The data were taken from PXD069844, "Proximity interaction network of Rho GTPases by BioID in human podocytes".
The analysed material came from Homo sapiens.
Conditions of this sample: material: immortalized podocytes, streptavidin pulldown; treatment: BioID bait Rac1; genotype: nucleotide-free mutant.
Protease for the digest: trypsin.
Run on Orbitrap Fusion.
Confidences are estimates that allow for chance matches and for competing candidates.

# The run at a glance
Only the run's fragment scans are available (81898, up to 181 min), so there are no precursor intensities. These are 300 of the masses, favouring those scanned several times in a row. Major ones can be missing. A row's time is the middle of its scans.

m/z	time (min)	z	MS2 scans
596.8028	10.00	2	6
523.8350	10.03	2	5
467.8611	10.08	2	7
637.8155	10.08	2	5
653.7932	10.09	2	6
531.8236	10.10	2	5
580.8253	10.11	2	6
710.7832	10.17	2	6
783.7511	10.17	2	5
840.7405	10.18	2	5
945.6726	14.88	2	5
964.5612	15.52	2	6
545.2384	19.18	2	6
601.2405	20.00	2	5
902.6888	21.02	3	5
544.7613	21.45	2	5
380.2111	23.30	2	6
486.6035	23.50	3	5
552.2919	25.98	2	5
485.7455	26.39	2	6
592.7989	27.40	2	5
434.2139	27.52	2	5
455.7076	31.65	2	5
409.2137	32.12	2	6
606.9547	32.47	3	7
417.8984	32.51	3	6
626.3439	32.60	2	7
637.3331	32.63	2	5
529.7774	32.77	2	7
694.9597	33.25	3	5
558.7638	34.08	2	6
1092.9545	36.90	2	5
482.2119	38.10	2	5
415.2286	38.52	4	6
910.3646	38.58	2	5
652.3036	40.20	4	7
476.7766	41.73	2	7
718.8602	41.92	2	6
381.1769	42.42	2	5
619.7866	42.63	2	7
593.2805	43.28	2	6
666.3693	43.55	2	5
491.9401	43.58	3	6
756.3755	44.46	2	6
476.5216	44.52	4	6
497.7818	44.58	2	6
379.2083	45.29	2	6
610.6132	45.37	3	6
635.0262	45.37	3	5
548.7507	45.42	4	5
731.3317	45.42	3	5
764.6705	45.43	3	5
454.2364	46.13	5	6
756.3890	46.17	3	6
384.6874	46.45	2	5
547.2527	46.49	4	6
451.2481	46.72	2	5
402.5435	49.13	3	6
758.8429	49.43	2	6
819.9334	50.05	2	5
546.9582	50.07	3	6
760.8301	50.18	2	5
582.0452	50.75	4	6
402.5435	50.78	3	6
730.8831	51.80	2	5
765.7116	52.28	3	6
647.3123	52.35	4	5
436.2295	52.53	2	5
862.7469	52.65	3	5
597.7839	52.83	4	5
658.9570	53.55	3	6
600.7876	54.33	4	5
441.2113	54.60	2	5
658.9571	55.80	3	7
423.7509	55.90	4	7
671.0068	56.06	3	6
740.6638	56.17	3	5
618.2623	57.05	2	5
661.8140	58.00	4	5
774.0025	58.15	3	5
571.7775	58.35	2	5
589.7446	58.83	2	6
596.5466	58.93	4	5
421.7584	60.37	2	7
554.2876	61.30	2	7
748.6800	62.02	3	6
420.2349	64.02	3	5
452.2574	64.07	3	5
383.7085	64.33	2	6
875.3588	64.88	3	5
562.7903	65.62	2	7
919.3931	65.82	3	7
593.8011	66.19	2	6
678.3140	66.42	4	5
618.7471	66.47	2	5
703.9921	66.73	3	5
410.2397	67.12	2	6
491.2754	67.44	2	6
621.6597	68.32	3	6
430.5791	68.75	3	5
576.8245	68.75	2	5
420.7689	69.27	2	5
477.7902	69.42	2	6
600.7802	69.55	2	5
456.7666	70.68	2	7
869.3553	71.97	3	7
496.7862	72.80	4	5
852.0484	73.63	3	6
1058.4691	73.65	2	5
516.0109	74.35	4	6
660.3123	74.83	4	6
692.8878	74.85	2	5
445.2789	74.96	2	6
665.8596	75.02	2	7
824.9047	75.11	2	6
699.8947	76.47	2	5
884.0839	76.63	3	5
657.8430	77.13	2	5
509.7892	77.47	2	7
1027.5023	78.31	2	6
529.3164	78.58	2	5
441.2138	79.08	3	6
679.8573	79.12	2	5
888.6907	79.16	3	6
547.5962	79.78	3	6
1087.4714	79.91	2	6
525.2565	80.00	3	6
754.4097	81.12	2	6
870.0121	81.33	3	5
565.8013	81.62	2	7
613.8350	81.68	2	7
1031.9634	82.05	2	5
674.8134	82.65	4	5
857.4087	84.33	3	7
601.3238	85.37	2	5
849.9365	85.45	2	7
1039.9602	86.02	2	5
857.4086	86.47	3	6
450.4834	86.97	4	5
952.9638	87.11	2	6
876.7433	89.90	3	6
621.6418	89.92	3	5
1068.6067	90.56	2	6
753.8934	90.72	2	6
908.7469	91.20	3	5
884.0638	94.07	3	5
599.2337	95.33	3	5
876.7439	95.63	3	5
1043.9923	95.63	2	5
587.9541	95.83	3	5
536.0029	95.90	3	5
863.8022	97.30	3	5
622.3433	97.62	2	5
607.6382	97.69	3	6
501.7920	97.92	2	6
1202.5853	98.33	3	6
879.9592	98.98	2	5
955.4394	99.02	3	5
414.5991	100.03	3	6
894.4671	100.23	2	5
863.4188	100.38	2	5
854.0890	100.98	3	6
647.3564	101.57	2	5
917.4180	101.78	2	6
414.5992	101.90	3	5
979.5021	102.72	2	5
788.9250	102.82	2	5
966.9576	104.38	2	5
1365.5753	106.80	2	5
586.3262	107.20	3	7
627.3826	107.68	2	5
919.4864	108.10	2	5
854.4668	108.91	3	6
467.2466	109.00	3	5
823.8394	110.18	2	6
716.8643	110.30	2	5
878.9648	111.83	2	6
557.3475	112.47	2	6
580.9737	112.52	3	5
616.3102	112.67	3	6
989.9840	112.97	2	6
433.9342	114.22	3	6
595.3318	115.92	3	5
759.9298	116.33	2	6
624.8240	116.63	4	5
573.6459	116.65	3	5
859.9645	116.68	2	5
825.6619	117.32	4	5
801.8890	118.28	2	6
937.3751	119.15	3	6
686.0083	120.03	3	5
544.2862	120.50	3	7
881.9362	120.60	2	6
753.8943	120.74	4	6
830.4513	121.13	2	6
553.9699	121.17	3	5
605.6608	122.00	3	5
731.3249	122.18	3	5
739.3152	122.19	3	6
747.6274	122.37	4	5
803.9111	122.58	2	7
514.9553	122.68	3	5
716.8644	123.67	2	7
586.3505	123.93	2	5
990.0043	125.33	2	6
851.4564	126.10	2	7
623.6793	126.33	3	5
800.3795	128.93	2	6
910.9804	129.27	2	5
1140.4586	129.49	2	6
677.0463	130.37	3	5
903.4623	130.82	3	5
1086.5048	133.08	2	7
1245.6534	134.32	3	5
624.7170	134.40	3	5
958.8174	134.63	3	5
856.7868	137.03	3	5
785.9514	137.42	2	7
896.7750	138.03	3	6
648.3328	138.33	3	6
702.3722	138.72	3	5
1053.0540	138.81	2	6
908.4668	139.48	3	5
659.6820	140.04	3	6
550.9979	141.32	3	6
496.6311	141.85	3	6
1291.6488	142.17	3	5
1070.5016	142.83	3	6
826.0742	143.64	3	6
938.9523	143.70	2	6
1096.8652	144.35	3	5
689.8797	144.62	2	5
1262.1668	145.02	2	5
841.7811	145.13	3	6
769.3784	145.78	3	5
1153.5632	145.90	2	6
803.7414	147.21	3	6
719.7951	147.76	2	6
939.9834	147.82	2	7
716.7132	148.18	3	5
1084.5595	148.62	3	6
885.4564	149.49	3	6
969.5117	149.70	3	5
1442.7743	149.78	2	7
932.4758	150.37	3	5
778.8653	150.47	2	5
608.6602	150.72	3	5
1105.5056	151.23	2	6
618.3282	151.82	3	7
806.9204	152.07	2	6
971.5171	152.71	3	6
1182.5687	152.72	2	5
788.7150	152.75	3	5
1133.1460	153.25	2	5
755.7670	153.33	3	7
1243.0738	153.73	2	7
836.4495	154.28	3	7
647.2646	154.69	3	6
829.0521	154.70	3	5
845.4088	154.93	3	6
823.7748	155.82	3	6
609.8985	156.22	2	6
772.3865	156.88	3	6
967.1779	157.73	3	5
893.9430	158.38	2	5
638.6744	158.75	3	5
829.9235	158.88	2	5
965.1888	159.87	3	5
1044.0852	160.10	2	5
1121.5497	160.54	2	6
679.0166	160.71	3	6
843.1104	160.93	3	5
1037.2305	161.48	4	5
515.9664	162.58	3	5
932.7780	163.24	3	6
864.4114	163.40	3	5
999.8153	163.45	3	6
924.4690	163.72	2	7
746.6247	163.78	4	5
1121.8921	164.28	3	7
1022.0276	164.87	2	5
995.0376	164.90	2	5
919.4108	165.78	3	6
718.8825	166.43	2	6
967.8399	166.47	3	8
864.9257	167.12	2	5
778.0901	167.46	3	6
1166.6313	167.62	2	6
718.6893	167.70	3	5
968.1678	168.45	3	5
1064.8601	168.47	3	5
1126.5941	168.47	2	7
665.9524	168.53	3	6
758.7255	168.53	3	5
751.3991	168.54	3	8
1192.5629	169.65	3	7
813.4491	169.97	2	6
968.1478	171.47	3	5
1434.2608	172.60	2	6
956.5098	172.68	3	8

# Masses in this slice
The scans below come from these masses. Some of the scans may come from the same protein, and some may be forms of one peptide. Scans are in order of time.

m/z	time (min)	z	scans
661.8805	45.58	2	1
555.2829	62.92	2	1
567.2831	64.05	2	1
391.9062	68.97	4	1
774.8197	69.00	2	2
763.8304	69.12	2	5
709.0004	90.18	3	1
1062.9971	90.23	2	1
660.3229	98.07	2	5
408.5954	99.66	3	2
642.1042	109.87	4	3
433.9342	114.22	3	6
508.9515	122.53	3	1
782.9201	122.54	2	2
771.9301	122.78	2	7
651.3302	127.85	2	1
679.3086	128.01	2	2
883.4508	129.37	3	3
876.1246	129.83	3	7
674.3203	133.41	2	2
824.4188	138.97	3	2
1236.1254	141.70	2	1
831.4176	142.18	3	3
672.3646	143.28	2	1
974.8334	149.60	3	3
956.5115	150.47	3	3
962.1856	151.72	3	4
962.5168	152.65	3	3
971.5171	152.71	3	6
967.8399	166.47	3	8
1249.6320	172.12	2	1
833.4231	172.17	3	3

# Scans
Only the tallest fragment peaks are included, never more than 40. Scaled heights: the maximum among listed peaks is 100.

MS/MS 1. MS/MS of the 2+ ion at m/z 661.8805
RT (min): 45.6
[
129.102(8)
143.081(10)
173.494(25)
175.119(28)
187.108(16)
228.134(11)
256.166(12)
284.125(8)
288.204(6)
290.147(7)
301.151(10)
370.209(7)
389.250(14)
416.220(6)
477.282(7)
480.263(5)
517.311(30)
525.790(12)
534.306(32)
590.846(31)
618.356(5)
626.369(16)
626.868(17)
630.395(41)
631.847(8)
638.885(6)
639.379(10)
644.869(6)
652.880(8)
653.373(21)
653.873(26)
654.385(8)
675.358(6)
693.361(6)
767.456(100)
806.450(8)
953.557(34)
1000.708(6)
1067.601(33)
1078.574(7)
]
Fragment matches:
175.119: y(1) +R
288.204: y(2) +L
389.250: y(3) +T
517.311: y(4) +Q
630.395: y(5) +I
767.456: y(6) +H
953.557: y(7) +K(cm)
477.282: y(7) 2+
1067.601: y(8) +N
534.306: y(8) 2+
590.846: y(9) 2+ +I
626.369: y(10) 2+ +A
143.081: b(2) +AA
256.166: b(3) +I
370.209: b(4) +N
693.361: b(6) +K(cm)H
806.450: b(7) +I
525.790: y(8)-NH3 2+
675.358: b(6)-H2O
652.880: p-H2O 2+
653.373: p-NH3 2+
228.134: internal IN
301.151: internal NK(cm)
626.868: y(10) 2+ isotope
653.873: p-NH3 2+ isotope
Sequence: AAINK(cm)HIQTLR 75%; something else 25%
Protein: Bifunctional ligase/repressor BirA (birA, P06709, Escherichia coli), a common contaminant, if the peptide is right

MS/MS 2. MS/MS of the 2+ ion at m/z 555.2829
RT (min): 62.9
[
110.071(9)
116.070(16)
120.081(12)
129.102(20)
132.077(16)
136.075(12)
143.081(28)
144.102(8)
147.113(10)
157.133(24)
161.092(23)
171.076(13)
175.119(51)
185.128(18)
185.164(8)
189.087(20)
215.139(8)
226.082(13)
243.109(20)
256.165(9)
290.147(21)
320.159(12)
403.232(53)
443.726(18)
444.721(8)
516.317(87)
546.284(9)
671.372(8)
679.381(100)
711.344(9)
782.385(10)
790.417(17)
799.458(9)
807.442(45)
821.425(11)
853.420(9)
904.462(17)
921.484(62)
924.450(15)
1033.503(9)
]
Fragment matches:
175.119: y(1) +R
290.147: y(2) +D
403.232: y(3) +L
516.317: y(4) +L
679.381: y(5) +Y
807.442: y(6) +Q
921.484: y(7) +N
189.087: b(2) +ST
790.417: y(6)-NH3
904.462: y(7)-NH3
171.076: b(2)-H2O
161.092: a(2)
546.284: p-H2O 2+
243.109: internal NQ
136.075: immonium Y
Sequence: STNQYLLDR 99%
Protein: Bifunctional ligase/repressor BirA (birA, P06709, Escherichia coli), a common contaminant

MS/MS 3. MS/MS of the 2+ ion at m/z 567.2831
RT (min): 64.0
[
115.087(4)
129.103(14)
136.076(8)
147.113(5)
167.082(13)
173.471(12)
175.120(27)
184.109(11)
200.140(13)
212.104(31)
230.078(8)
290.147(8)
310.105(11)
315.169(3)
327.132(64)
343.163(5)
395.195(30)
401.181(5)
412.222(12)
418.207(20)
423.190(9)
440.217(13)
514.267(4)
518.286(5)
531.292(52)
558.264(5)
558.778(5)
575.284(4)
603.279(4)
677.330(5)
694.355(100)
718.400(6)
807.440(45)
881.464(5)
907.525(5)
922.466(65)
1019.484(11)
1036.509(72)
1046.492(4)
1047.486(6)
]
Fragment matches:
175.120: y(1) +R
290.147: y(2) +D
418.207: y(3) +Q
531.292: y(4) +L
694.355: y(5) +Y
807.440: y(6) +L
922.466: y(7) +D
1036.509: y(8) +N
212.104: b(2) +PN
327.132: b(3) +D
440.217: b(4) +L
603.279: b(5) +Y
401.181: y(3)-NH3
514.267: y(4)-NH3
677.330: y(5)-NH3
1019.484: y(8)-NH3
310.105: b(3)-NH3
423.190: b(4)-NH3
184.109: a(2)
412.222: a(4)
575.284: a(5)
558.778: p-NH3 2+
230.078: internal ND
343.163: internal NDL
136.076: immonium Y
Sequence: PNDLYLQDR 99%
Protein: Bifunctional ligase/repressor BirA (birA, P06709, Escherichia coli), a common contaminant

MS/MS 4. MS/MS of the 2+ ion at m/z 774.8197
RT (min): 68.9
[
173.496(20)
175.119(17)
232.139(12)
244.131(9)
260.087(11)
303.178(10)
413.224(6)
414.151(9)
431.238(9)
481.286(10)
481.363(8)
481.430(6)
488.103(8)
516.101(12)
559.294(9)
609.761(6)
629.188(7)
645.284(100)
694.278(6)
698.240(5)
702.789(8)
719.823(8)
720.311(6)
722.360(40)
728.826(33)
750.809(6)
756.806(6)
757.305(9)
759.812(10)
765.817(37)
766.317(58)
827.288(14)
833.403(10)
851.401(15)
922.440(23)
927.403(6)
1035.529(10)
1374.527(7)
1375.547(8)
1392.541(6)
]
Fragment matches: nothing assigned
Sequence: unidentified

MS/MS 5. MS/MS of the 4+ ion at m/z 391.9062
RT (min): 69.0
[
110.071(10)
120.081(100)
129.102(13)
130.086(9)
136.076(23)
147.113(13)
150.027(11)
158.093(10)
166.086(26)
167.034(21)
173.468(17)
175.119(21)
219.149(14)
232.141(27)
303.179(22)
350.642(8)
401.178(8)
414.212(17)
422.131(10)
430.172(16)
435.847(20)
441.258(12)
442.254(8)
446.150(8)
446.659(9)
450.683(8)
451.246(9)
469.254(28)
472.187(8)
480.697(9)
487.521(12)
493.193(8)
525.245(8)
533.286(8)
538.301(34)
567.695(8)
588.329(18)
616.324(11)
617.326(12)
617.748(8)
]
Fragment matches:
175.119: y(1) +R
232.141: y(2) +G
303.179: y(3) +A
480.697: y(8) 2+
617.748: y(10) 2+ +C(cm)I
158.093: y(1)-NH3
414.212: y(4)-NH3
472.187: y(8)-NH3 2+
136.076: immonium Y
Sequence: SGDAC(cm)IAEYQQAGR, carrying a calcium ion in place of two protons (+37.947 Da) at an undetermined site 40%; something else 60%
Protein: Bifunctional ligase/repressor BirA (birA, P06709, Escherichia coli), a common contaminant, if the peptide is right

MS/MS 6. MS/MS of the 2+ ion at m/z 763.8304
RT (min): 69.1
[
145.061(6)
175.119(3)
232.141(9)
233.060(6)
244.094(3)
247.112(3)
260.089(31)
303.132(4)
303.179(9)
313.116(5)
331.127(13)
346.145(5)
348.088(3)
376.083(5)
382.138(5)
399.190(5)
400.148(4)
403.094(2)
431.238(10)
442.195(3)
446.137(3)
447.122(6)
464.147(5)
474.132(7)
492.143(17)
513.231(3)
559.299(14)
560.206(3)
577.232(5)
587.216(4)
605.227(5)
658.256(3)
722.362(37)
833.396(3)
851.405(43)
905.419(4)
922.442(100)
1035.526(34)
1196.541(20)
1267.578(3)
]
Fragment matches:
175.119: y(1) +R
232.141: y(2) +G
303.179: y(3) +A
431.238: y(4) +Q
559.299: y(5) +Q
722.362: y(6) +Y
851.405: y(7) +E
922.442: y(8) +A
1035.526: y(9) +I
1196.541: y(10) +C(cm)
1267.578: y(11) +A
145.061: b(2) +SG
260.089: b(3) +D
331.127: b(4) +A
492.143: b(5) +C(cm)
605.227: b(6) +I
833.396: y(7)-H2O
905.419: y(8)-NH3
313.116: b(4)-H2O
474.132: b(5)-H2O
587.216: b(6)-H2O
658.256: b(7)-H2O
303.132: a(4)
464.147: a(5)
577.232: a(6)
233.060: internal AC(cm)
244.094: internal GDA
346.145: internal AC(cm)I
348.088: internal DAC(cm)
Sequence: SGDAC(cm)IAEYQQAGR 99%
Protein: Bifunctional ligase/repressor BirA (birA, P06709, Escherichia coli), a common contaminant

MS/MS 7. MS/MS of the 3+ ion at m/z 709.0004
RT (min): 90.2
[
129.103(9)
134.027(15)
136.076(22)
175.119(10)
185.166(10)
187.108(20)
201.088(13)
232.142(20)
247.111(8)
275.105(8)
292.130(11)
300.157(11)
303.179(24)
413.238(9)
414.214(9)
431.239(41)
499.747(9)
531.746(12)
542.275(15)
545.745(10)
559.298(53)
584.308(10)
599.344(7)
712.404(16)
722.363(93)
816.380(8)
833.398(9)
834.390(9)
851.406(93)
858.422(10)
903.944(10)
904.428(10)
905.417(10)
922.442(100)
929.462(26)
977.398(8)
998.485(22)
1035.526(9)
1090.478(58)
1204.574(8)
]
Compared with scan 6, the neutral mass is about 598.33 Da heavier. Shared peaks include that scan's y(2), y(3), y(4), y(5), y(6), y(7), y(8) and y(9). Shifted by that mass: scan 6's b(3) to 858.422 (b(8) here), b(4) to 929.462 (b(9) here), b(5) to 1090.478 (b(10) here).
Fragment matches:
175.119: y(1) +R
232.142: y(2) +G
303.179: y(3) +A
431.239: y(4) +Q
559.298: y(5) +Q
722.363: y(6) +Y
851.406: y(7) +E
922.442: y(8) +A
1035.526: y(9) +I
300.157: b(3) +IGE
413.238: b(4) +L
599.344: b(5) +K(cm)
858.422: b(8) +SGD
929.462: b(9) +A
1090.478: b(10) +C(cm)
545.745: b(10) 2+
414.214: y(4)-NH3
542.275: y(5)-NH3
833.398: y(7)-H2O
904.428: y(8)-H2O
905.417: y(8)-NH3
201.088: internal AE
247.111: internal C(cm)I-CO
275.105: internal C(cm)I
292.130: internal YQ
136.076: immonium Y
Sequence: IGELK(cm)SGDAC(cm)IAEYQQAGR 75%; something else 25%
Protein: Bifunctional ligase/repressor BirA (birA, P06709, Escherichia coli), a common contaminant, if the peptide is right

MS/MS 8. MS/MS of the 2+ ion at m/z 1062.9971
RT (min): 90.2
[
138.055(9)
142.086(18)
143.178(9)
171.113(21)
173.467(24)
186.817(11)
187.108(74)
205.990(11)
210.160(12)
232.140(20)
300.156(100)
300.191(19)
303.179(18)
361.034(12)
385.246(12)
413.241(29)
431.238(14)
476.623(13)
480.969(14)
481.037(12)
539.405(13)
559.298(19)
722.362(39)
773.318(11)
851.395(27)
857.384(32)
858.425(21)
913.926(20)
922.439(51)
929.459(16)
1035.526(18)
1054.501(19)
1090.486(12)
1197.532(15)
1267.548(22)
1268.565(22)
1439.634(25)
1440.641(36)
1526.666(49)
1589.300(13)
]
Compared with scan 6, this peptide measures about 598.33 Da heavier. Shared peaks include scan 6's y(2), y(3), y(4), y(5), y(6), y(7), y(8) and y(9). Shifted by that mass: that scan's b(3) to 858.425 (b(8) here), b(4) to 929.459 (b(9) here), b(5) to 1090.486 (b(10) here).
Fragment matches:
232.140: y(2) +GR
303.179: y(3) +A
431.238: y(4) +Q
559.298: y(5) +Q
722.362: y(6) +Y
851.395: y(7) +E
922.439: y(8) +A
1035.526: y(9) +I
1439.634: y(13)
1526.666: y(14) +S
171.113: b(2) +IG
300.156: b(3) +E
413.241: b(4) +L
858.425: b(8)
929.459: b(9) +A
1090.486: b(10) +C(cm)
385.246: a(4)
1054.501: p-NH3 2+
300.191: internal LK(cm)
1440.641: y(13) isotope
Sequence: IGELK(cm)SGDAC(cm)IAEYQQAGR 75%; something else 25%
Protein: Bifunctional ligase/repressor BirA (birA, P06709, Escherichia coli), a common contaminant, if the peptide is right

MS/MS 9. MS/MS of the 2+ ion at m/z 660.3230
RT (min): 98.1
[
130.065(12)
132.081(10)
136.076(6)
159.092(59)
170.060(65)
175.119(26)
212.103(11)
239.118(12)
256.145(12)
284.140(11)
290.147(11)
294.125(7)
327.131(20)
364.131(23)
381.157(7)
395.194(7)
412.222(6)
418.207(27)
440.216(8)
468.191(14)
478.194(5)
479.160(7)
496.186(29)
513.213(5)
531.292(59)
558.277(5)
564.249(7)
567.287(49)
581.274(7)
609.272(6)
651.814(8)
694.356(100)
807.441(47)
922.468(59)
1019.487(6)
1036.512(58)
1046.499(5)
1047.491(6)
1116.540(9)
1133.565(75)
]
Compared with scan 3, this peptide measures about 186.08 Da heavier. The peaks in common include scan 3's y(1), y(2), y(3), y(4), y(5), y(6), y(7) and y(8). Shifted by that mass: scan 3's b(3) to 513.213 (b(4) here).
Fragment matches:
175.119: y(1) +R
290.147: y(2) +D
418.207: y(3) +Q
531.292: y(4) +L
694.356: y(5) +Y
807.441: y(6) +L
922.468: y(7) +D
1036.512: y(8) +N
1133.565: y(9) +P
567.287: y(9) 2+
284.140: b(2) +WP
513.213: b(4) +ND
1019.487: y(8)-NH3
1116.540: y(9)-NH3
558.277: y(9)-H2O 2+
381.157: b(3)-NH3
496.186: b(4)-NH3
609.272: b(5)-NH3
256.145: a(2)
651.814: p-NH3 2+
212.103: internal PN
327.131: internal PND
440.216: internal PNDL
136.076: immonium Y
159.092: immonium W
Sequence: WPNDLYLQDR 99%
Protein: Bifunctional ligase/repressor BirA (birA, P06709, Escherichia coli), a common contaminant

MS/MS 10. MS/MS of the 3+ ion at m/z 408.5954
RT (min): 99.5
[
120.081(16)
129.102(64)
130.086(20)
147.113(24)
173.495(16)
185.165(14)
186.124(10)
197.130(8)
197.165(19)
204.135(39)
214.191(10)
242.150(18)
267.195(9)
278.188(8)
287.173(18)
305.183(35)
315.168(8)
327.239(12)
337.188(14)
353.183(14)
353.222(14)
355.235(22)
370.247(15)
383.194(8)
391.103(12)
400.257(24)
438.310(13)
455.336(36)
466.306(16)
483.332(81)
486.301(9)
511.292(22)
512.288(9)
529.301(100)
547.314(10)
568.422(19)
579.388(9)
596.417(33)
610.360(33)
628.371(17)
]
Fragment matches:
147.113: y(1) +K
204.135: y(2) +G
287.173: y(3) +T(-h2o)
400.257: y(4) +L
529.301: y(5) +E
628.371: y(6) +V
370.247: b(4)
483.332: b(5) +I
596.417: b(6) +L
129.102: y(1)-H2O
130.086: y(1)-NH3
186.124: y(2)-H2O
511.292: y(5)-H2O
610.360: y(6)-H2O
353.222: b(4)-NH3
466.306: b(5)-NH3
579.388: b(6)-NH3
214.191: a(2)
455.336: a(5)
568.422: a(6)
197.130: internal LT(-h2o)
242.150: internal LAG
355.235: internal LAGI
383.194: internal ELT(-h2o)G
Sequence: KLAGILVELT(-h2o)GK 70%; KLAGILVE(-h2o)LTGK 15%; something else 15%
The doubt is over which residue is modified.
Protein: Bifunctional ligase/repressor BirA (birA, P06709, Escherichia coli), a common contaminant

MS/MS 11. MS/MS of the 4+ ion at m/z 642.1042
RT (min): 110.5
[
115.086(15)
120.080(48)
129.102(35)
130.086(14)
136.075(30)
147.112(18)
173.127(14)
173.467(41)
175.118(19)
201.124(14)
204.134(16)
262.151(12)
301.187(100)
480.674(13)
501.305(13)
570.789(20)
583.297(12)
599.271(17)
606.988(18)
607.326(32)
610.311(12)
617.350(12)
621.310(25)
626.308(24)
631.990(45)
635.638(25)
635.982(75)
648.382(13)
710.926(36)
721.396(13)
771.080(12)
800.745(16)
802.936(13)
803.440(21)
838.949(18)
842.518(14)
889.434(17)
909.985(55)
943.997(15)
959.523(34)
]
Fragment matches:
147.112: y(1) +K
204.134: y(2) +G
301.187: y(3) +P
501.305: y(5) +TV
648.382: y(6) +F
802.936: b(14) 2+
909.985: b(16) 2+ +VD
606.988: b(16) 3+
959.523: b(17) 2+ +V
129.102: y(1)-H2O
130.086: y(1)-NH3
617.350: b(6)-H2O
115.086: a(2)
120.080: immonium F
607.326: b(16) 3+ isotope
803.440: b(14) 2+ isotope
Sequence: AAINKHIQTLRDWGVDVFTVPGK 90%
Protein: Bifunctional ligase/repressor BirA (birA, P06709, Escherichia coli), a common contaminant

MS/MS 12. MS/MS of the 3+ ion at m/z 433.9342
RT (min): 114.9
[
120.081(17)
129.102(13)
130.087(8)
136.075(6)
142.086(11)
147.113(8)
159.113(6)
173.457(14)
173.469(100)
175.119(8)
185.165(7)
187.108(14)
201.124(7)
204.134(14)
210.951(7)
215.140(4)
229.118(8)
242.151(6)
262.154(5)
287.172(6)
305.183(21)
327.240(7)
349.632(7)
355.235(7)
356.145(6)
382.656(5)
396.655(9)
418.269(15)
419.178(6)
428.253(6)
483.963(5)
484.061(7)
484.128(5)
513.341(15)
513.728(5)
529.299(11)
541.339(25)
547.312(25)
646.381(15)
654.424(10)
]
Fragment matches:
147.113: y(1) +K
204.134: y(2) +G
305.183: y(3) +T
418.269: y(4) +L
547.312: y(5) +E
646.381: y(6) +V
428.253: b(4)
541.339: b(5) +I
654.424: b(6) +L
129.102: y(1)-H2O
130.087: y(1)-NH3
187.108: y(2)-NH3
287.172: y(3)-H2O
201.124: y(4)-NH3 2+
529.299: y(5)-H2O
142.086: b(2)-NH3 2+
159.113: a(1)
513.341: a(5)
215.140: internal LT
229.118: internal VE
242.151: internal LAG
355.235: internal LAGI
Sequence: K(cm)LAGILVELTGK 70%; something else 30%
Protein: Bifunctional ligase/repressor BirA (birA, P06709, Escherichia coli), a common contaminant, if the peptide is right

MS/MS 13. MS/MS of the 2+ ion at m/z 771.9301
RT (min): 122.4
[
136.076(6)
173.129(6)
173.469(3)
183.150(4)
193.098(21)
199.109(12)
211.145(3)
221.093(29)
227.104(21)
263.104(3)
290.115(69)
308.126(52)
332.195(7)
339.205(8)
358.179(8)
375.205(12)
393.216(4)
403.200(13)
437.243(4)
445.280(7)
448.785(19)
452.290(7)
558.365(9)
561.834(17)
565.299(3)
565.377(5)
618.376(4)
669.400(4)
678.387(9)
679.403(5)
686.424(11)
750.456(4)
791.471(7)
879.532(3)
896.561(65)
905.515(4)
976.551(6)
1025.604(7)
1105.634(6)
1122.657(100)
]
Fragment matches:
332.195: y(3) +NAK
445.280: y(4) +L
558.365: y(5) +L
686.424: y(6) +Q
896.561: y(8) +PI
448.785: y(8) 2+
1025.604: y(9) +E
1122.657: y(10) +P
561.834: y(10) 2+
618.376: y(11) 2+ +L
221.093: b(2) +GY
308.126: b(3) +S
669.400: y(6)-NH3
879.532: y(8)-NH3
1105.634: y(10)-NH3
290.115: b(3)-H2O
403.200: b(4)-H2O
193.098: a(2)
183.150: internal LP-CO
199.109: internal PE-CO
211.145: internal LP
227.104: internal PE
339.205: internal PIQ
437.243: internal LPEP
452.290: internal PIQL
565.299: internal PEPIQ
565.377: internal PIQLL
678.387: internal PEPIQL
136.076: immonium Y
Sequence: GYSLPEPIQLLNAK 99%
Protein: Bifunctional ligase/repressor BirA (birA, P06709, Escherichia coli), a common contaminant

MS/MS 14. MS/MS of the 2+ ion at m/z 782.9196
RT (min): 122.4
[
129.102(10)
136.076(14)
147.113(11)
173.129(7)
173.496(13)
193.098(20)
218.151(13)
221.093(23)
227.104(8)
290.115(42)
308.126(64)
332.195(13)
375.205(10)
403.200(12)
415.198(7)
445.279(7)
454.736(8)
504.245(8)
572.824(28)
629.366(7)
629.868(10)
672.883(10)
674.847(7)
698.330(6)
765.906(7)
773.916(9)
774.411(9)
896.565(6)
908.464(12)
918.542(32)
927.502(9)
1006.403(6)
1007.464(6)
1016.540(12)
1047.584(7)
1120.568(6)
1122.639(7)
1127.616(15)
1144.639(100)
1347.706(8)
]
Against scan 13, this peptide measures about 21.98 Da heavier. The peaks in common include scan 13's b(2), b(3), y(3), y(4) and y(8). Moved by the same mass, divided by the ion's charge: scan 13's y(9) to 1047.584, y(10) to 1144.639, y(10) 2+ to 572.824, y(11) 2+ to 629.366.
Fragment matches:
147.113: y(1) +K
218.151: y(2) +A
332.195: y(3) +N
445.279: y(4) +L
896.565: y(8)
1047.584: y(9) +E(na)
1144.639: y(10) +P
572.824: y(10) 2+
629.366: y(11) 2+ +L
672.883: y(12) 2+ +S
221.093: b(2) +GY
308.126: b(3) +S
1120.568: b(10)
1347.706: b(12) +LN
129.102: y(1)-H2O
1127.616: y(10)-NH3
290.115: b(3)-H2O
403.200: b(4)-H2O
193.098: a(2)
773.916: p-H2O 2+
774.411: p-NH3 2+
136.076: immonium Y
629.868: y(11) 2+ isotope
Sequence: GYSLPEPIQLLNAK with a sodium ion in place of a proton (+21.982 Da) (unlocalised) 90%
Protein: Bifunctional ligase/repressor BirA (birA, P06709, Escherichia coli), a common contaminant

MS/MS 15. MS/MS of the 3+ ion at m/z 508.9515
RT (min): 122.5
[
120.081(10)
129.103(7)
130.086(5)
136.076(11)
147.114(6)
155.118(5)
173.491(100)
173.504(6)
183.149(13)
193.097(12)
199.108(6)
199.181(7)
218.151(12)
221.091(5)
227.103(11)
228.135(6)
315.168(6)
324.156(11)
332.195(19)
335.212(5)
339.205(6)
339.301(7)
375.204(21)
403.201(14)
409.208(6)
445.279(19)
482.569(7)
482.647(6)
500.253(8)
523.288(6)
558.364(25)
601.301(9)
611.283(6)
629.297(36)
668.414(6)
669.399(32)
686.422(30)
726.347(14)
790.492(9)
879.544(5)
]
Against scan 13, this peptide measures about 18.01 Da lighter. Recurring here: that scan's b(2), y(3), y(4), y(5) and y(6).
Fragment matches:
147.114: y(1) +K
218.151: y(2) +A
332.195: y(3) +N
445.279: y(4) +L
558.364: y(5) +L
686.422: y(6) +Q
221.091: b(2) +GY
403.201: b(4) +S(-h2o)L
500.253: b(5) +P
629.297: b(6) +E
726.347: b(7) +P
129.103: y(1)-H2O
130.086: y(1)-NH3
315.168: y(3)-NH3
669.399: y(6)-NH3
611.283: b(6)-H2O
193.097: a(2)
375.204: a(4)
601.301: a(6)
199.108: internal PE-CO
227.103: internal PE
228.135: internal LN
324.156: internal PEP
339.205: internal PIQ
409.208: internal S(-h2o)LPE
136.076: immonium Y
Sequence: GYS(-h2o)LPEPIQLLNAK 55%; GYSLPE(-h2o)PIQLLNAK 30%; something else 15%
The doubt is over which residue is modified.
Protein: Bifunctional ligase/repressor BirA (birA, P06709, Escherichia coli), a common contaminant

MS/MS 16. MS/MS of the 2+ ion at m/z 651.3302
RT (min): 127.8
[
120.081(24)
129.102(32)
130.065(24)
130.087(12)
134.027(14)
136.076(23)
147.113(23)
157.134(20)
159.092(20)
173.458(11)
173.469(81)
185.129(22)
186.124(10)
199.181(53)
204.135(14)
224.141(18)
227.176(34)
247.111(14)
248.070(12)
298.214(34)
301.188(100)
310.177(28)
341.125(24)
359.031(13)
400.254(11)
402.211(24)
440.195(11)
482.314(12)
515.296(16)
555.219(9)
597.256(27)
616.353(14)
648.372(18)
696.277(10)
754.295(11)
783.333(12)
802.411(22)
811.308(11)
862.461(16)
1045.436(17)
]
Against scan 11, this peptide measures about 1263.74 Da lighter. The peaks in common include scan 11's y(1), y(2), y(3) and y(6).
Fragment matches:
147.113: y(1) +K
204.135: y(2) +G
301.188: y(3) +P
400.254: y(4) +V
648.372: y(6) +FT
862.461: y(8) +DV
341.125: b(3) +D(-h2o)WG
440.195: b(4) +V
555.219: b(5) +D
129.102: y(1)-H2O
130.087: y(1)-NH3
186.124: y(2)-H2O
783.333: b(7)-H2O
120.081: immonium F
159.092: immonium W
Sequence: D(-h2o)WGVDVFTVPGK 85%; something else 15%
Protein: Bifunctional ligase/repressor BirA (birA, P06709, Escherichia coli), a common contaminant

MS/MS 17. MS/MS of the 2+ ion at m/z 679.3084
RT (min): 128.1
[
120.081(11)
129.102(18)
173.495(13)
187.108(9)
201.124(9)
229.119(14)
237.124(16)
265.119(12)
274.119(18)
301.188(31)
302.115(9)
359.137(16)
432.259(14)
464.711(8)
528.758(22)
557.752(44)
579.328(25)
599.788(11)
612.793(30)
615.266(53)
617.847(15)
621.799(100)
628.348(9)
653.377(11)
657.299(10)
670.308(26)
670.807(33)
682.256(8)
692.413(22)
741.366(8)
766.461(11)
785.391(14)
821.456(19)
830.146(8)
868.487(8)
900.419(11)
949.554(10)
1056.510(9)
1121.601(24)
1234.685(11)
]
Fragment matches:
301.188: y(3) +PGK
900.419: y(8)
1056.510: y(10) +GV
528.758: y(10) 2+
621.799: y(11) 2+ +W
302.115: b(2) +DW
359.137: b(3) +G
129.102: y(1)-H2O
187.108: y(2)-NH3
612.793: y(11)-H2O 2+
274.119: a(2)
670.308: p-H2O 2+
201.124: internal TV
120.081: immonium F
670.807: p-H2O 2+ isotope
Sequence: DWGVDVFTVPGK + a calcium ion in place of two protons (+37.947 Da) (site open) 40%; something else 60%
Protein: Bifunctional ligase/repressor BirA (birA, P06709, Escherichia coli), a common contaminant, if the peptide is right

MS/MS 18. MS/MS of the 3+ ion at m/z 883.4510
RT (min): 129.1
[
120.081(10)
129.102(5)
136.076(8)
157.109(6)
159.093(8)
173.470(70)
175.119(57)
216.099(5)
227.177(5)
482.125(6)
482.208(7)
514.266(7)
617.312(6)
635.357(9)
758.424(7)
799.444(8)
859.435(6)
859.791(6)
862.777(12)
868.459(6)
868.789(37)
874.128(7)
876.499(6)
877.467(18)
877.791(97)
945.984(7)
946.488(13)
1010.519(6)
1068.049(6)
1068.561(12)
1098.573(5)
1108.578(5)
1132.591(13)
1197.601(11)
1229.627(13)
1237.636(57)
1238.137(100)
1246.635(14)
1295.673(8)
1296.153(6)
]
Fragment matches: nothing assigned
Sequence: unidentified

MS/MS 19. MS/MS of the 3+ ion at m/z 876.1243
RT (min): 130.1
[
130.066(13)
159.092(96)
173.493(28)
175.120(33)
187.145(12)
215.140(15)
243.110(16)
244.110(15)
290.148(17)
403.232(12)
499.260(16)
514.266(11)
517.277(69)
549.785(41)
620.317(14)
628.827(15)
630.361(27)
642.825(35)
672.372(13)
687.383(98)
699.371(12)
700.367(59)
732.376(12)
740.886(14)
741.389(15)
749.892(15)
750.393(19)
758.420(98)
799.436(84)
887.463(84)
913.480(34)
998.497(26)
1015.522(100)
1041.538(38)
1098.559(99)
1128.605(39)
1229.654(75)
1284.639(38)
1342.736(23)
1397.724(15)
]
Fragment matches:
175.120: y(1) +R
290.148: y(2) +D
403.232: y(3) +L
517.277: y(4) +N
630.361: y(5) +I
687.383: y(6) +G
758.420: y(7) +A
887.463: y(8) +E
1015.522: y(9) +Q
1128.605: y(10) +L
1229.654: y(11) +T
1342.736: y(12) +I
514.266: b(4)
700.367: b(6) +SV
799.436: b(7) +V
913.480: b(8) +N
1041.538: b(9) +Q
1098.559: b(10) +G
549.785: b(10) 2+
1284.639: b(11) +W
642.825: b(11) 2+
1397.724: b(12) +I
699.371: b(12) 2+
749.892: b(13) 2+ +T
741.389: y(7)-NH3
998.497: y(9)-NH3
740.886: b(13)-H2O 2+
672.372: a(6)
187.145: internal IT-CO
215.140: internal IT
243.110: internal NQ
244.110: internal GW
159.092: immonium W
750.393: b(13) 2+ isotope
Sequence: RVEESVVNQGWITLQEAGINLDR 99%
Protein: Bifunctional ligase/repressor BirA (birA, P06709, Escherichia coli), a common contaminant

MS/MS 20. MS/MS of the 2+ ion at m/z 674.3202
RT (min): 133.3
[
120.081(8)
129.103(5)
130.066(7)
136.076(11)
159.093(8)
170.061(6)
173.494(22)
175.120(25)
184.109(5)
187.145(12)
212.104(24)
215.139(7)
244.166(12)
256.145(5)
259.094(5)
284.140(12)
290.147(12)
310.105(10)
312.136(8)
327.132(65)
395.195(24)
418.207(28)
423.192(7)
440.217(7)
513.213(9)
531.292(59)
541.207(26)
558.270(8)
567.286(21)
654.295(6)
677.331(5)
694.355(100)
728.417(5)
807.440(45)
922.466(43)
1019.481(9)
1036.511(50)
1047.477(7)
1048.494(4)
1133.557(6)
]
Compared with scan 9, the neutral mass is about 27.99 Da heavier. Shared peaks include that scan's y(3), y(4), y(5), y(6), y(7), y(8), y(9) and y(9) 2+. Shifted by that mass: scan 9's b(2) to 312.136, b(4) to 541.207.
Fragment matches:
175.120: y(1) +R
290.147: y(2) +D
418.207: y(3) +Q
531.292: y(4) +L
694.355: y(5) +Y
807.440: y(6) +L
922.466: y(7) +D
1036.511: y(8) +N
1133.557: y(9) +P
567.286: y(9) 2+
312.136: b(2) +(fo)-WP
541.207: b(4) +ND
654.295: b(5) +L
677.331: y(5)-NH3
1019.481: y(8)-NH3
284.140: a(2)
513.213: a(4)
184.109: internal PN-CO
212.104: internal PN
327.132: internal PND
440.217: internal PNDL
136.076: immonium Y
159.093: immonium W
Sequence: (fo)-WPNDLYLQDR 90%
Protein: Bifunctional ligase/repressor BirA (birA, P06709, Escherichia coli), a common contaminant

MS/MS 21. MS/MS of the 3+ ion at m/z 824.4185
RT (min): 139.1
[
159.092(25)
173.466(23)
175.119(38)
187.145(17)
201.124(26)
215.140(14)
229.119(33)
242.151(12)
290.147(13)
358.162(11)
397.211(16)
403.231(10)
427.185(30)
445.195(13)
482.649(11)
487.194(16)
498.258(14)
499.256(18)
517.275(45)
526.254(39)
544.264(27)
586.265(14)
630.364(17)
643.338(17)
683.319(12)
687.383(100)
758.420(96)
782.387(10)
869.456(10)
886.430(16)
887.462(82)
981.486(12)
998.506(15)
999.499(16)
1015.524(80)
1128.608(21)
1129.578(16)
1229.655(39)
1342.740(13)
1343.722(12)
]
Relative to scan 19, the neutral mass is about 155.12 Da lighter. Recurring here: that scan's y(5), y(6), y(7), y(8), y(9), y(10), y(11) and y(12). Shifted by that mass: that scan's b(9) to 886.430 (b(8) here).
Fragment matches:
175.119: y(1) +R
290.147: y(2) +D
403.231: y(3) +L
517.275: y(4) +N
630.364: y(5) +I
687.383: y(6) +G
758.420: y(7) +A
887.462: y(8) +E
1015.524: y(9) +Q
1128.608: y(10) +L
1229.655: y(11) +T
1342.740: y(12) +I
229.119: b(2) +VE
358.162: b(3) +E
445.195: b(4) +S
544.264: b(5) +V
643.338: b(6) +V
886.430: b(8) +N(deam)Q
869.456: y(8)-H2O
998.506: y(9)-NH3
427.185: b(4)-H2O
526.254: b(5)-H2O
201.124: a(2)
187.145: internal IT-CO
215.140: internal IT
242.151: internal LQ
487.194: internal N(deam)QGW
159.092: immonium W
Sequence: VEESVVN(deam)QGWITLQEAGINLDR 75%; VEESVVNQ(deam)GWITLQEAGINLDR 20%
The doubt is over which residue is modified.
Protein: Bifunctional ligase/repressor BirA (birA, P06709, Escherichia coli), a common contaminant

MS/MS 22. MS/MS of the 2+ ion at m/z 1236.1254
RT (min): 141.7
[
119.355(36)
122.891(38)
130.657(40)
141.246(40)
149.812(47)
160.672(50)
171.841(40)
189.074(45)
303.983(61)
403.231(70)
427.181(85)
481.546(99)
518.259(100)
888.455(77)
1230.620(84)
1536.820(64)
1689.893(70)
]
Fragment matches:
403.231: y(3) +LDR
518.259: y(4) +N(deam)
888.455: y(8)
1230.620: y(11) +TLQ
427.181: b(4)-H2O
Sequence: VEESVVNQGWITLQEAGIN(deam)LDR 60%; something else 40%
Protein: Bifunctional ligase/repressor BirA (birA, P06709, Escherichia coli), a common contaminant, if the peptide is right

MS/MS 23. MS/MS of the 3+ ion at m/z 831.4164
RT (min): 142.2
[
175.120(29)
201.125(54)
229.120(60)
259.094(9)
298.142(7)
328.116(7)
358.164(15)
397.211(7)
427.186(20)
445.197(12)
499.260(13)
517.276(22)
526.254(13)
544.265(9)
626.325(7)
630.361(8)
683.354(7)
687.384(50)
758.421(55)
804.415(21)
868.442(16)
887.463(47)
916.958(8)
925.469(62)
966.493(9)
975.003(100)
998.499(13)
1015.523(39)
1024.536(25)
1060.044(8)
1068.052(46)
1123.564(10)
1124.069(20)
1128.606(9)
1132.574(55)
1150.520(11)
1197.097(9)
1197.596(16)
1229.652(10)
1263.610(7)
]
Fragment matches: nothing assigned
Sequence: unknown

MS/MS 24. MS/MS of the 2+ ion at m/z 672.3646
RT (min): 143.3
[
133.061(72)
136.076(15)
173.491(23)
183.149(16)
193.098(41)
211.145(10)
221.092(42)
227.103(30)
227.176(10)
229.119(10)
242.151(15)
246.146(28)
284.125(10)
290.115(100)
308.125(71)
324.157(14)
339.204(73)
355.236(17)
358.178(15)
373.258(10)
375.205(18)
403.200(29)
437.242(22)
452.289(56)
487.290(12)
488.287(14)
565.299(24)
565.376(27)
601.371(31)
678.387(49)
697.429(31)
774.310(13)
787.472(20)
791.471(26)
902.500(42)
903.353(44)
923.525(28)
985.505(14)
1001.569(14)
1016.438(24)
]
Against scan 13, this peptide measures about 199.13 Da lighter. Recurring here: scan 13's b(2) and b(3). Moved by the same mass: that scan's y(3) to 133.061 (y(1) here), y(4) to 246.146 (y(2) here), y(6) to 487.290 (y(4) here), y(8) to 697.429 (y(6) here), y(10) to 923.525 (y(8) here).
Fragment matches:
133.061: y(1) +N
246.146: y(2) +L
487.290: y(4) +QL
697.429: y(6) +PI
923.525: y(8) +PE
221.092: b(2) +GY
308.125: b(3) +S
985.505: b(9)
229.119: y(2)-NH3
290.115: b(3)-H2O
403.200: b(4)-H2O
193.098: a(2)
183.149: internal LP-CO
211.145: internal LP
227.103: internal PE
227.176: internal LL
242.151: internal IQ
324.157: internal PEP
339.204: internal PIQ
355.236: internal IQL
437.242: internal LPEP
452.289: internal PIQL
565.299: internal PEPIQ
565.376: internal PIQLL
678.387: internal PEPIQL
136.076: immonium Y
Sequence: GYSLPEPIQLLN 99%
Protein: Bifunctional ligase/repressor BirA (birA, P06709, Escherichia coli), a common contaminant

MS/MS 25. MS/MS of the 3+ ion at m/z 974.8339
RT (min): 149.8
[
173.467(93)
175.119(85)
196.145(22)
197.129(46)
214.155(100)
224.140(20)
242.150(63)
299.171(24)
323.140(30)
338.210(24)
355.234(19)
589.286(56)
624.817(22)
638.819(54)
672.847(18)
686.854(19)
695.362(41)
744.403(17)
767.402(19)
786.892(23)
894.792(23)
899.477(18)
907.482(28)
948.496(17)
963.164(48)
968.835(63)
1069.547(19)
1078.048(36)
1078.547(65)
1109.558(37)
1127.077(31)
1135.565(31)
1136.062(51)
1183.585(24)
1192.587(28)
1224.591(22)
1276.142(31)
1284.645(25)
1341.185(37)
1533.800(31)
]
Fragment matches:
175.119: y(1) +R
1109.558: y(9)
1224.591: y(10) +D
1533.800: y(13) +PVI
767.402: y(13) 2+
1135.565: y(21) 2+
1284.645: y(24) 2+ +GQL
1341.185: y(25) 2+ +L
242.150: b(2) +QI
355.234: b(3) +L
1183.585: y(22)-NH3 2+
1276.142: y(24)-NH3 2+
224.140: b(2)-H2O
338.210: b(3)-NH3
214.155: a(2)
968.835: p-H2O 3+
197.129: internal PV
299.171: internal LGQ
1136.062: y(21) 2+ isotope
Sequence: QILGQLDGGSVAVLPVIDSTNQYLLDR + a calcium ion in place of two protons (+37.947 Da) (site open) 40%; something else 60%
Protein: Bifunctional ligase/repressor BirA (birA, P06709, Escherichia coli), a common contaminant, if the peptide is right

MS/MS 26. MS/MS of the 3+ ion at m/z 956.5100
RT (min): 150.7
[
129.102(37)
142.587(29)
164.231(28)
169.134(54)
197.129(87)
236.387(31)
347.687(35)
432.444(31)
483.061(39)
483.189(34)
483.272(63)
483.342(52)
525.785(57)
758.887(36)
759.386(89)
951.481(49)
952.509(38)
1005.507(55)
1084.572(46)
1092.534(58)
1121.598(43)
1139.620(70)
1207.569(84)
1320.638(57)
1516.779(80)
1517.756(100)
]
Fragment matches:
1005.507: y(8)
1092.534: y(9) +S
1207.569: y(10) +D
1320.638: y(11) +I
1516.779: y(13) +PV
758.887: y(13) 2+
1139.620: b(12)
951.481: b(10)-H2O
1121.598: b(12)-H2O
Sequence: QILGQLDGGSVAVLPVIDSTN(-nh3)QYLLDR 30%; something else 70%
Protein: Bifunctional ligase/repressor BirA (birA, P06709, Escherichia coli), a common contaminant, if the peptide is right

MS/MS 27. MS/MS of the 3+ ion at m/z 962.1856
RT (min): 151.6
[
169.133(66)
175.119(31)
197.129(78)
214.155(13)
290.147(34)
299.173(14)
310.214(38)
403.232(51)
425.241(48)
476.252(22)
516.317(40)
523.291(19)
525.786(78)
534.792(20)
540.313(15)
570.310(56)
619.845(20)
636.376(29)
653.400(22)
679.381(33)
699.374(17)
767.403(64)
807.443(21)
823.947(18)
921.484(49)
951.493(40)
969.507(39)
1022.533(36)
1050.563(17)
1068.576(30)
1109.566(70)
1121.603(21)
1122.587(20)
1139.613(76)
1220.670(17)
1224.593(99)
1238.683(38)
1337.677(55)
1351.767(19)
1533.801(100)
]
Compared with scan 2, the neutral mass is about 1774.98 Da heavier. The peaks in common include that scan's y(1), y(2), y(3), y(4), y(5), y(6) and y(7).
Fragment matches:
175.119: y(1) +R
290.147: y(2) +D
403.232: y(3) +L
516.317: y(4) +L
679.381: y(5) +Y
807.443: y(6) +Q
921.484: y(7) +N
1022.533: y(8) +T
1109.566: y(9) +S
1224.593: y(10) +D
1337.677: y(11) +I
1533.801: y(13) +PV
767.403: y(13) 2+
823.947: y(14) 2+ +L
540.313: b(5)
653.400: b(6) +L
969.507: b(10)
1068.576: b(11) +V
1139.613: b(12) +A
1238.683: b(13) +V
1351.767: b(14) +L
523.291: b(5)-NH3
636.376: b(6)-NH3
951.493: b(10)-H2O
1050.563: b(11)-H2O
1121.603: b(12)-H2O
1122.587: b(12)-NH3
1220.670: b(13)-H2O
214.155: a(2)
169.133: internal PV-CO
197.129: internal PV
299.173: internal LGQ
310.214: internal VLP
425.241: internal PVID
Sequence: QILGQLDGGSVAVLPVIDSTNQYLLDR 99%
Protein: Bifunctional ligase/repressor BirA (birA, P06709, Escherichia coli), a common contaminant

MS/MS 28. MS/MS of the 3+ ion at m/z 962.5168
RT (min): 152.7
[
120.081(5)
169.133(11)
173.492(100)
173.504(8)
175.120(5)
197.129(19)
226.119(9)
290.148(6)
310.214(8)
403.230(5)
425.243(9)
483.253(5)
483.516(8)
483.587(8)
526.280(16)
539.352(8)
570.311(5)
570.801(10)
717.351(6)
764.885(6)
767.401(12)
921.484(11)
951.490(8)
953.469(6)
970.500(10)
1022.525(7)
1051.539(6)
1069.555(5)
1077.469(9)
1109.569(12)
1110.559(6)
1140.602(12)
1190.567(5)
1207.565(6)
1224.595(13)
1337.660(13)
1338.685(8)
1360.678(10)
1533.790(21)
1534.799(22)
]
Compared with scan 27, this peptide measures about 0.99 Da heavier. Shared peaks include scan 27's y(3), y(7), y(8), y(9), y(10), y(11), y(13) and y(13) 2+. Moved by the same mass: that scan's b(10) to 970.500, b(11) to 1069.555, b(12) to 1140.602.
Fragment matches:
175.120: y(1) +R
290.148: y(2) +D
403.230: y(3) +L
921.484: y(7)
1022.525: y(8) +T
1109.569: y(9) +S
1224.595: y(10) +D
1337.660: y(11) +I
1533.790: y(13) +PV
767.401: y(13) 2+
970.500: b(10)
1069.555: b(11) +V
1140.602: b(12) +A
1207.565: y(10)-NH3
953.469: b(10)-NH3
1051.539: b(11)-H2O
310.214: internal VLP
425.243: internal PVID
1534.799: y(13) isotope
Sequence: QILGQ(deam)LDGGSVAVLPVIDSTNQYLLDR 50%; Q(deam)ILGQLDGGSVAVLPVIDSTNQYLLDR 30%; something else 20%
The doubt is over which residue is modified.
Protein: Bifunctional ligase/repressor BirA (birA, P06709, Escherichia coli), a common contaminant, if the peptide is right

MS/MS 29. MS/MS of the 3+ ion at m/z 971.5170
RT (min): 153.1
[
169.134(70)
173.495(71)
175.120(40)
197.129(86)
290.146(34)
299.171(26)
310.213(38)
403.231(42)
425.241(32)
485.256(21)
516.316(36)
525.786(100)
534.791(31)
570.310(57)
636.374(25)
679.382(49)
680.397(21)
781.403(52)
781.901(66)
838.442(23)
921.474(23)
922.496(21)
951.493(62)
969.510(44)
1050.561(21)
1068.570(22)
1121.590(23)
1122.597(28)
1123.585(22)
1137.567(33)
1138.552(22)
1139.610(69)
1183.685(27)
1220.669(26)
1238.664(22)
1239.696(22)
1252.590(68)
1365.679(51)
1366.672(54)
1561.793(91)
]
Relative to scan 27, the neutral mass is about 27.99 Da heavier. Recurring here: that scan's b(12), b(13), y(1), y(2), y(3), y(4), y(5) and y(7). Shifted by that mass, divided by the ion's charge: that scan's y(9) to 1137.567, y(10) to 1252.590, y(11) to 1365.679, y(13) to 1561.793, y(13) 2+ to 781.403.
Fragment matches:
175.120: y(1) +R
290.146: y(2) +D
403.231: y(3) +L
516.316: y(4) +L
679.382: y(5) +Y
921.474: y(7) +NQ
1137.567: y(9) +S(fo)T
1252.590: y(10) +D
1365.679: y(11) +I
1561.793: y(13) +PV
781.403: y(13) 2+
969.510: b(10)
1068.570: b(11) +V
1139.610: b(12) +A
1238.664: b(13) +V
636.374: b(6)-NH3
951.493: b(10)-H2O
1050.561: b(11)-H2O
1121.590: b(12)-H2O
1122.597: b(12)-NH3
1220.669: b(13)-H2O
169.134: internal PV-CO
197.129: internal PV
299.171: internal LGQ
310.213: internal VLP
425.241: internal PVID
781.901: y(13) 2+ isotope
1366.672: y(11) isotope
Sequence: QILGQLDGGSVAVLPVIDS(fo)TNQYLLDR 65%; QILGQLDGGSVAVLPVIDST(fo)NQYLLDR 25%
The doubt is over which residue is modified.
Protein: Bifunctional ligase/repressor BirA (birA, P06709, Escherichia coli), a common contaminant

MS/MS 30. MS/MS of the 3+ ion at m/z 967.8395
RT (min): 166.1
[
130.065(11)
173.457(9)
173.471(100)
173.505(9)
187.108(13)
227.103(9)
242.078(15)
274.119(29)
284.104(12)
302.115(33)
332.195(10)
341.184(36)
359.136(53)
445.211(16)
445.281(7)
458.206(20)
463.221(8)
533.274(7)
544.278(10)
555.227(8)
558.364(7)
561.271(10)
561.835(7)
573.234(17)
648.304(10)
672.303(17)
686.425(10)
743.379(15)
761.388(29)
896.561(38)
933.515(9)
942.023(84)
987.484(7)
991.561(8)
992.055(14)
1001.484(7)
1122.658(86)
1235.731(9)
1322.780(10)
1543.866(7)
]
Compared with scan 13, this peptide measures about 1358.65 Da heavier. The peaks in common include scan 13's y(3), y(4), y(5), y(6), y(8), y(10) and y(10) 2+.
Fragment matches:
332.195: y(3) +NAK
445.281: y(4) +L
558.364: y(5) +L
686.425: y(6) +Q
896.561: y(8) +PI
1122.658: y(10) +PE
561.835: y(10) 2+
1322.780: y(12) +SL
942.023: y(17) 2+
991.561: y(18) 2+ +V
302.115: b(2) +DW
359.136: b(3) +G
458.206: b(4) +V
573.234: b(5) +D
672.303: b(6) +V
933.515: y(17)-NH3 2+
284.104: b(2)-H2O
555.227: b(5)-H2O
1001.484: b(9)-H2O
274.119: a(2)
227.103: internal PE
341.184: internal PGK(cm)
463.221: internal DVFT
561.271: internal PGK(cm)GY
648.304: internal PGK(cm)GYS
992.055: y(18) 2+ isotope
Sequence: DWGVDVFTVPGK(cm)GYSLPEPIQLLNAK 70%; something else 30%
Protein: Bifunctional ligase/repressor BirA (birA, P06709, Escherichia coli), a common contaminant, if the peptide is right

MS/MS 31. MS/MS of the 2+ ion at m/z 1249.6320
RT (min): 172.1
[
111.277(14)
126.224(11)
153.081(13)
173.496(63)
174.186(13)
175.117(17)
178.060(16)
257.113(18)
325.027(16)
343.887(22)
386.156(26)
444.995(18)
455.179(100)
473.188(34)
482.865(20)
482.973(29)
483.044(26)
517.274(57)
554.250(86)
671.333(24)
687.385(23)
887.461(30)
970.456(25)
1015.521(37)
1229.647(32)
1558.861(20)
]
Against scan 19, this peptide measures about 128.10 Da lighter. Recurring here: that scan's y(1), y(4), y(6), y(8), y(9) and y(11). Moved by the same mass: scan 19's b(4) to 386.156 (b(3) here), b(7) to 671.333 (b(6) here), b(10) to 970.456 (b(9) here).
Fragment matches:
175.117: y(1) +R
517.274: y(4) +NLD
687.385: y(6) +GI
887.461: y(8) +EA
1015.521: y(9) +Q
1229.647: y(11) +TL
257.113: b(2) +(fo)-VE
386.156: b(3) +E
473.188: b(4) +S
671.333: b(6) +VV
970.456: b(9) +NQG
455.179: b(4)-H2O
554.250: b(5)-H2O
Sequence: (fo)-VEESVVNQGWITLQEAGINLDR 90%
Protein: Bifunctional ligase/repressor BirA (birA, P06709, Escherichia coli), a common contaminant

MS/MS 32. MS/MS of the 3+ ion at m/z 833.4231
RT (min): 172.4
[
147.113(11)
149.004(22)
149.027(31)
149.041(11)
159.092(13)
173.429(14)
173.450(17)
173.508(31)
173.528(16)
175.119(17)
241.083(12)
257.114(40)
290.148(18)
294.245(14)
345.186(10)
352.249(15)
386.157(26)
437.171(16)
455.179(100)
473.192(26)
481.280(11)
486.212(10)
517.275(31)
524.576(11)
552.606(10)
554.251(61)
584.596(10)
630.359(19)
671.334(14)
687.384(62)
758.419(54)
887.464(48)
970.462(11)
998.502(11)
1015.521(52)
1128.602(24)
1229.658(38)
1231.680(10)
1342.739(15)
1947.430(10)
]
Same neutral mass as scan 31, at another charge and at about the same time. The peaks in common include that scan's b(6), b(9), y(1), y(4), y(6), y(8), y(9) and y(11).
Fragment matches:
175.119: y(1) +R
290.148: y(2) +D
517.275: y(4) +NL
630.359: y(5) +I
687.384: y(6) +G
758.419: y(7) +A
887.464: y(8) +E
1015.521: y(9) +Q
1128.602: y(10) +L
1229.658: y(11) +T
1342.739: y(12) +I
257.114: b(2) +(fo)-VE
386.157: b(3) +E
473.192: b(4) +S
671.334: b(6) +VV
970.462: b(9) +NQG
998.502: y(9)-NH3
455.179: b(4)-H2O
554.251: b(5)-H2O
486.212: internal NQGW
159.092: immonium W
Sequence: (fo)-VEESVVNQGWITLQEAGINLDR 90%
Protein: Bifunctional ligase/repressor BirA (birA, P06709, Escherichia coli), a common contaminant

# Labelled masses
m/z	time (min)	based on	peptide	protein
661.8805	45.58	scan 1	AAINK(cm)HIQTLR (uncertain)	birA of Escherichia coli, a contaminant, if the peptide is right
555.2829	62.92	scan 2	STNQYLLDR	birA of Escherichia coli, a contaminant
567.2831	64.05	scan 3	PNDLYLQDR	birA of Escherichia coli, a contaminant
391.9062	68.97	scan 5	SGDAC(cm)IAEYQQAGR and a calcium ion in place of two protons (+37.947 Da), position not fixed by the fragments (only a guess)	birA of Escherichia coli, a contaminant, if the peptide is right
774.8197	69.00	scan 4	no label	-
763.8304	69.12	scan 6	SGDAC(cm)IAEYQQAGR	birA of Escherichia coli, a contaminant
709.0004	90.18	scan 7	IGELK(cm)SGDAC(cm)IAEYQQAGR (uncertain)	birA of Escherichia coli, a contaminant, if the peptide is right
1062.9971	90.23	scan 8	IGELK(cm)SGDAC(cm)IAEYQQAGR (uncertain)	birA of Escherichia coli, a contaminant, if the peptide is right
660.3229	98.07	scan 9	WPNDLYLQDR	birA of Escherichia coli, a contaminant
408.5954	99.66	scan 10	KLAGILVELT(-h2o)GK (site uncertain)	birA of Escherichia coli, a contaminant
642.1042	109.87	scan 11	AAINKHIQTLRDWGVDVFTVPGK	birA of Escherichia coli, a contaminant
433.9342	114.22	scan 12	K(cm)LAGILVELTGK (uncertain)	birA of Escherichia coli, a contaminant, if the peptide is right
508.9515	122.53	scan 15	GYS(-h2o)LPEPIQLLNAK (site uncertain)	birA of Escherichia coli, a contaminant
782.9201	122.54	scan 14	GYSLPEPIQLLNAK with a sodium ion in place of a proton (+21.982 Da); the site is not settled	birA of Escherichia coli, a contaminant
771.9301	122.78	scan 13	GYSLPEPIQLLNAK	birA of Escherichia coli, a contaminant
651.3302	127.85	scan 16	D(-h2o)WGVDVFTVPGK	birA of Escherichia coli, a contaminant
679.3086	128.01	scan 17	DWGVDVFTVPGK with a calcium ion in place of two protons (+37.947 Da); the site is not settled (only a guess)	birA of Escherichia coli, a contaminant, if the peptide is right
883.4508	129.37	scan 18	no label	-
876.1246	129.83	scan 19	RVEESVVNQGWITLQEAGINLDR	birA of Escherichia coli, a contaminant
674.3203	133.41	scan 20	(fo)-WPNDLYLQDR	birA of Escherichia coli, a contaminant
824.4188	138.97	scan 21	VEESVVN(deam)QGWITLQEAGINLDR (site uncertain)	birA of Escherichia coli, a contaminant
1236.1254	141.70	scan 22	VEESVVNQGWITLQEAGIN(deam)LDR (uncertain)	birA of Escherichia coli, a contaminant, if the peptide is right
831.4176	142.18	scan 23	no label	-
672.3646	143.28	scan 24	GYSLPEPIQLLN	birA of Escherichia coli, a contaminant
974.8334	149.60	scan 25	QILGQLDGGSVAVLPVIDSTNQYLLDR with a calcium ion in place of two protons (+37.947 Da); the site is not settled (only a guess)	birA of Escherichia coli, a contaminant, if the peptide is right
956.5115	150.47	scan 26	QILGQLDGGSVAVLPVIDSTN(-nh3)QYLLDR (only a guess)	birA of Escherichia coli, a contaminant, if the peptide is right
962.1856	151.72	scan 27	QILGQLDGGSVAVLPVIDSTNQYLLDR	birA of Escherichia coli, a contaminant
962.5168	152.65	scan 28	QILGQ(deam)LDGGSVAVLPVIDSTNQYLLDR (uncertain)	birA of Escherichia coli, a contaminant, if the peptide is right
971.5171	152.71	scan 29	QILGQLDGGSVAVLPVIDS(fo)TNQYLLDR (site uncertain)	birA of Escherichia coli, a contaminant
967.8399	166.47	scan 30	DWGVDVFTVPGK(cm)GYSLPEPIQLLNAK (uncertain)	birA of Escherichia coli, a contaminant, if the peptide is right
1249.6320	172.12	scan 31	(fo)-VEESVVNQGWITLQEAGINLDR	birA of Escherichia coli, a contaminant
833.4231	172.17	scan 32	(fo)-VEESVVNQGWITLQEAGINLDR	birA of Escherichia coli, a contaminant

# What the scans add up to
- Scans 2, 3, 6, 9, 10, 11, 13, 14, 15, 16, 19, 20, 21, 24, 27, 29, 31 and 32: 12 peptides of Bifunctional ligase/repressor BirA (birA, P06709, Escherichia coli), a common contaminant. These scans cover residues 34-97, 103-116, 173-194 and 213-235 of its 321 residues. Scans 1, 5, 7, 8, 12, 17, 22, 25, 26, 28 and 30 may belong here too.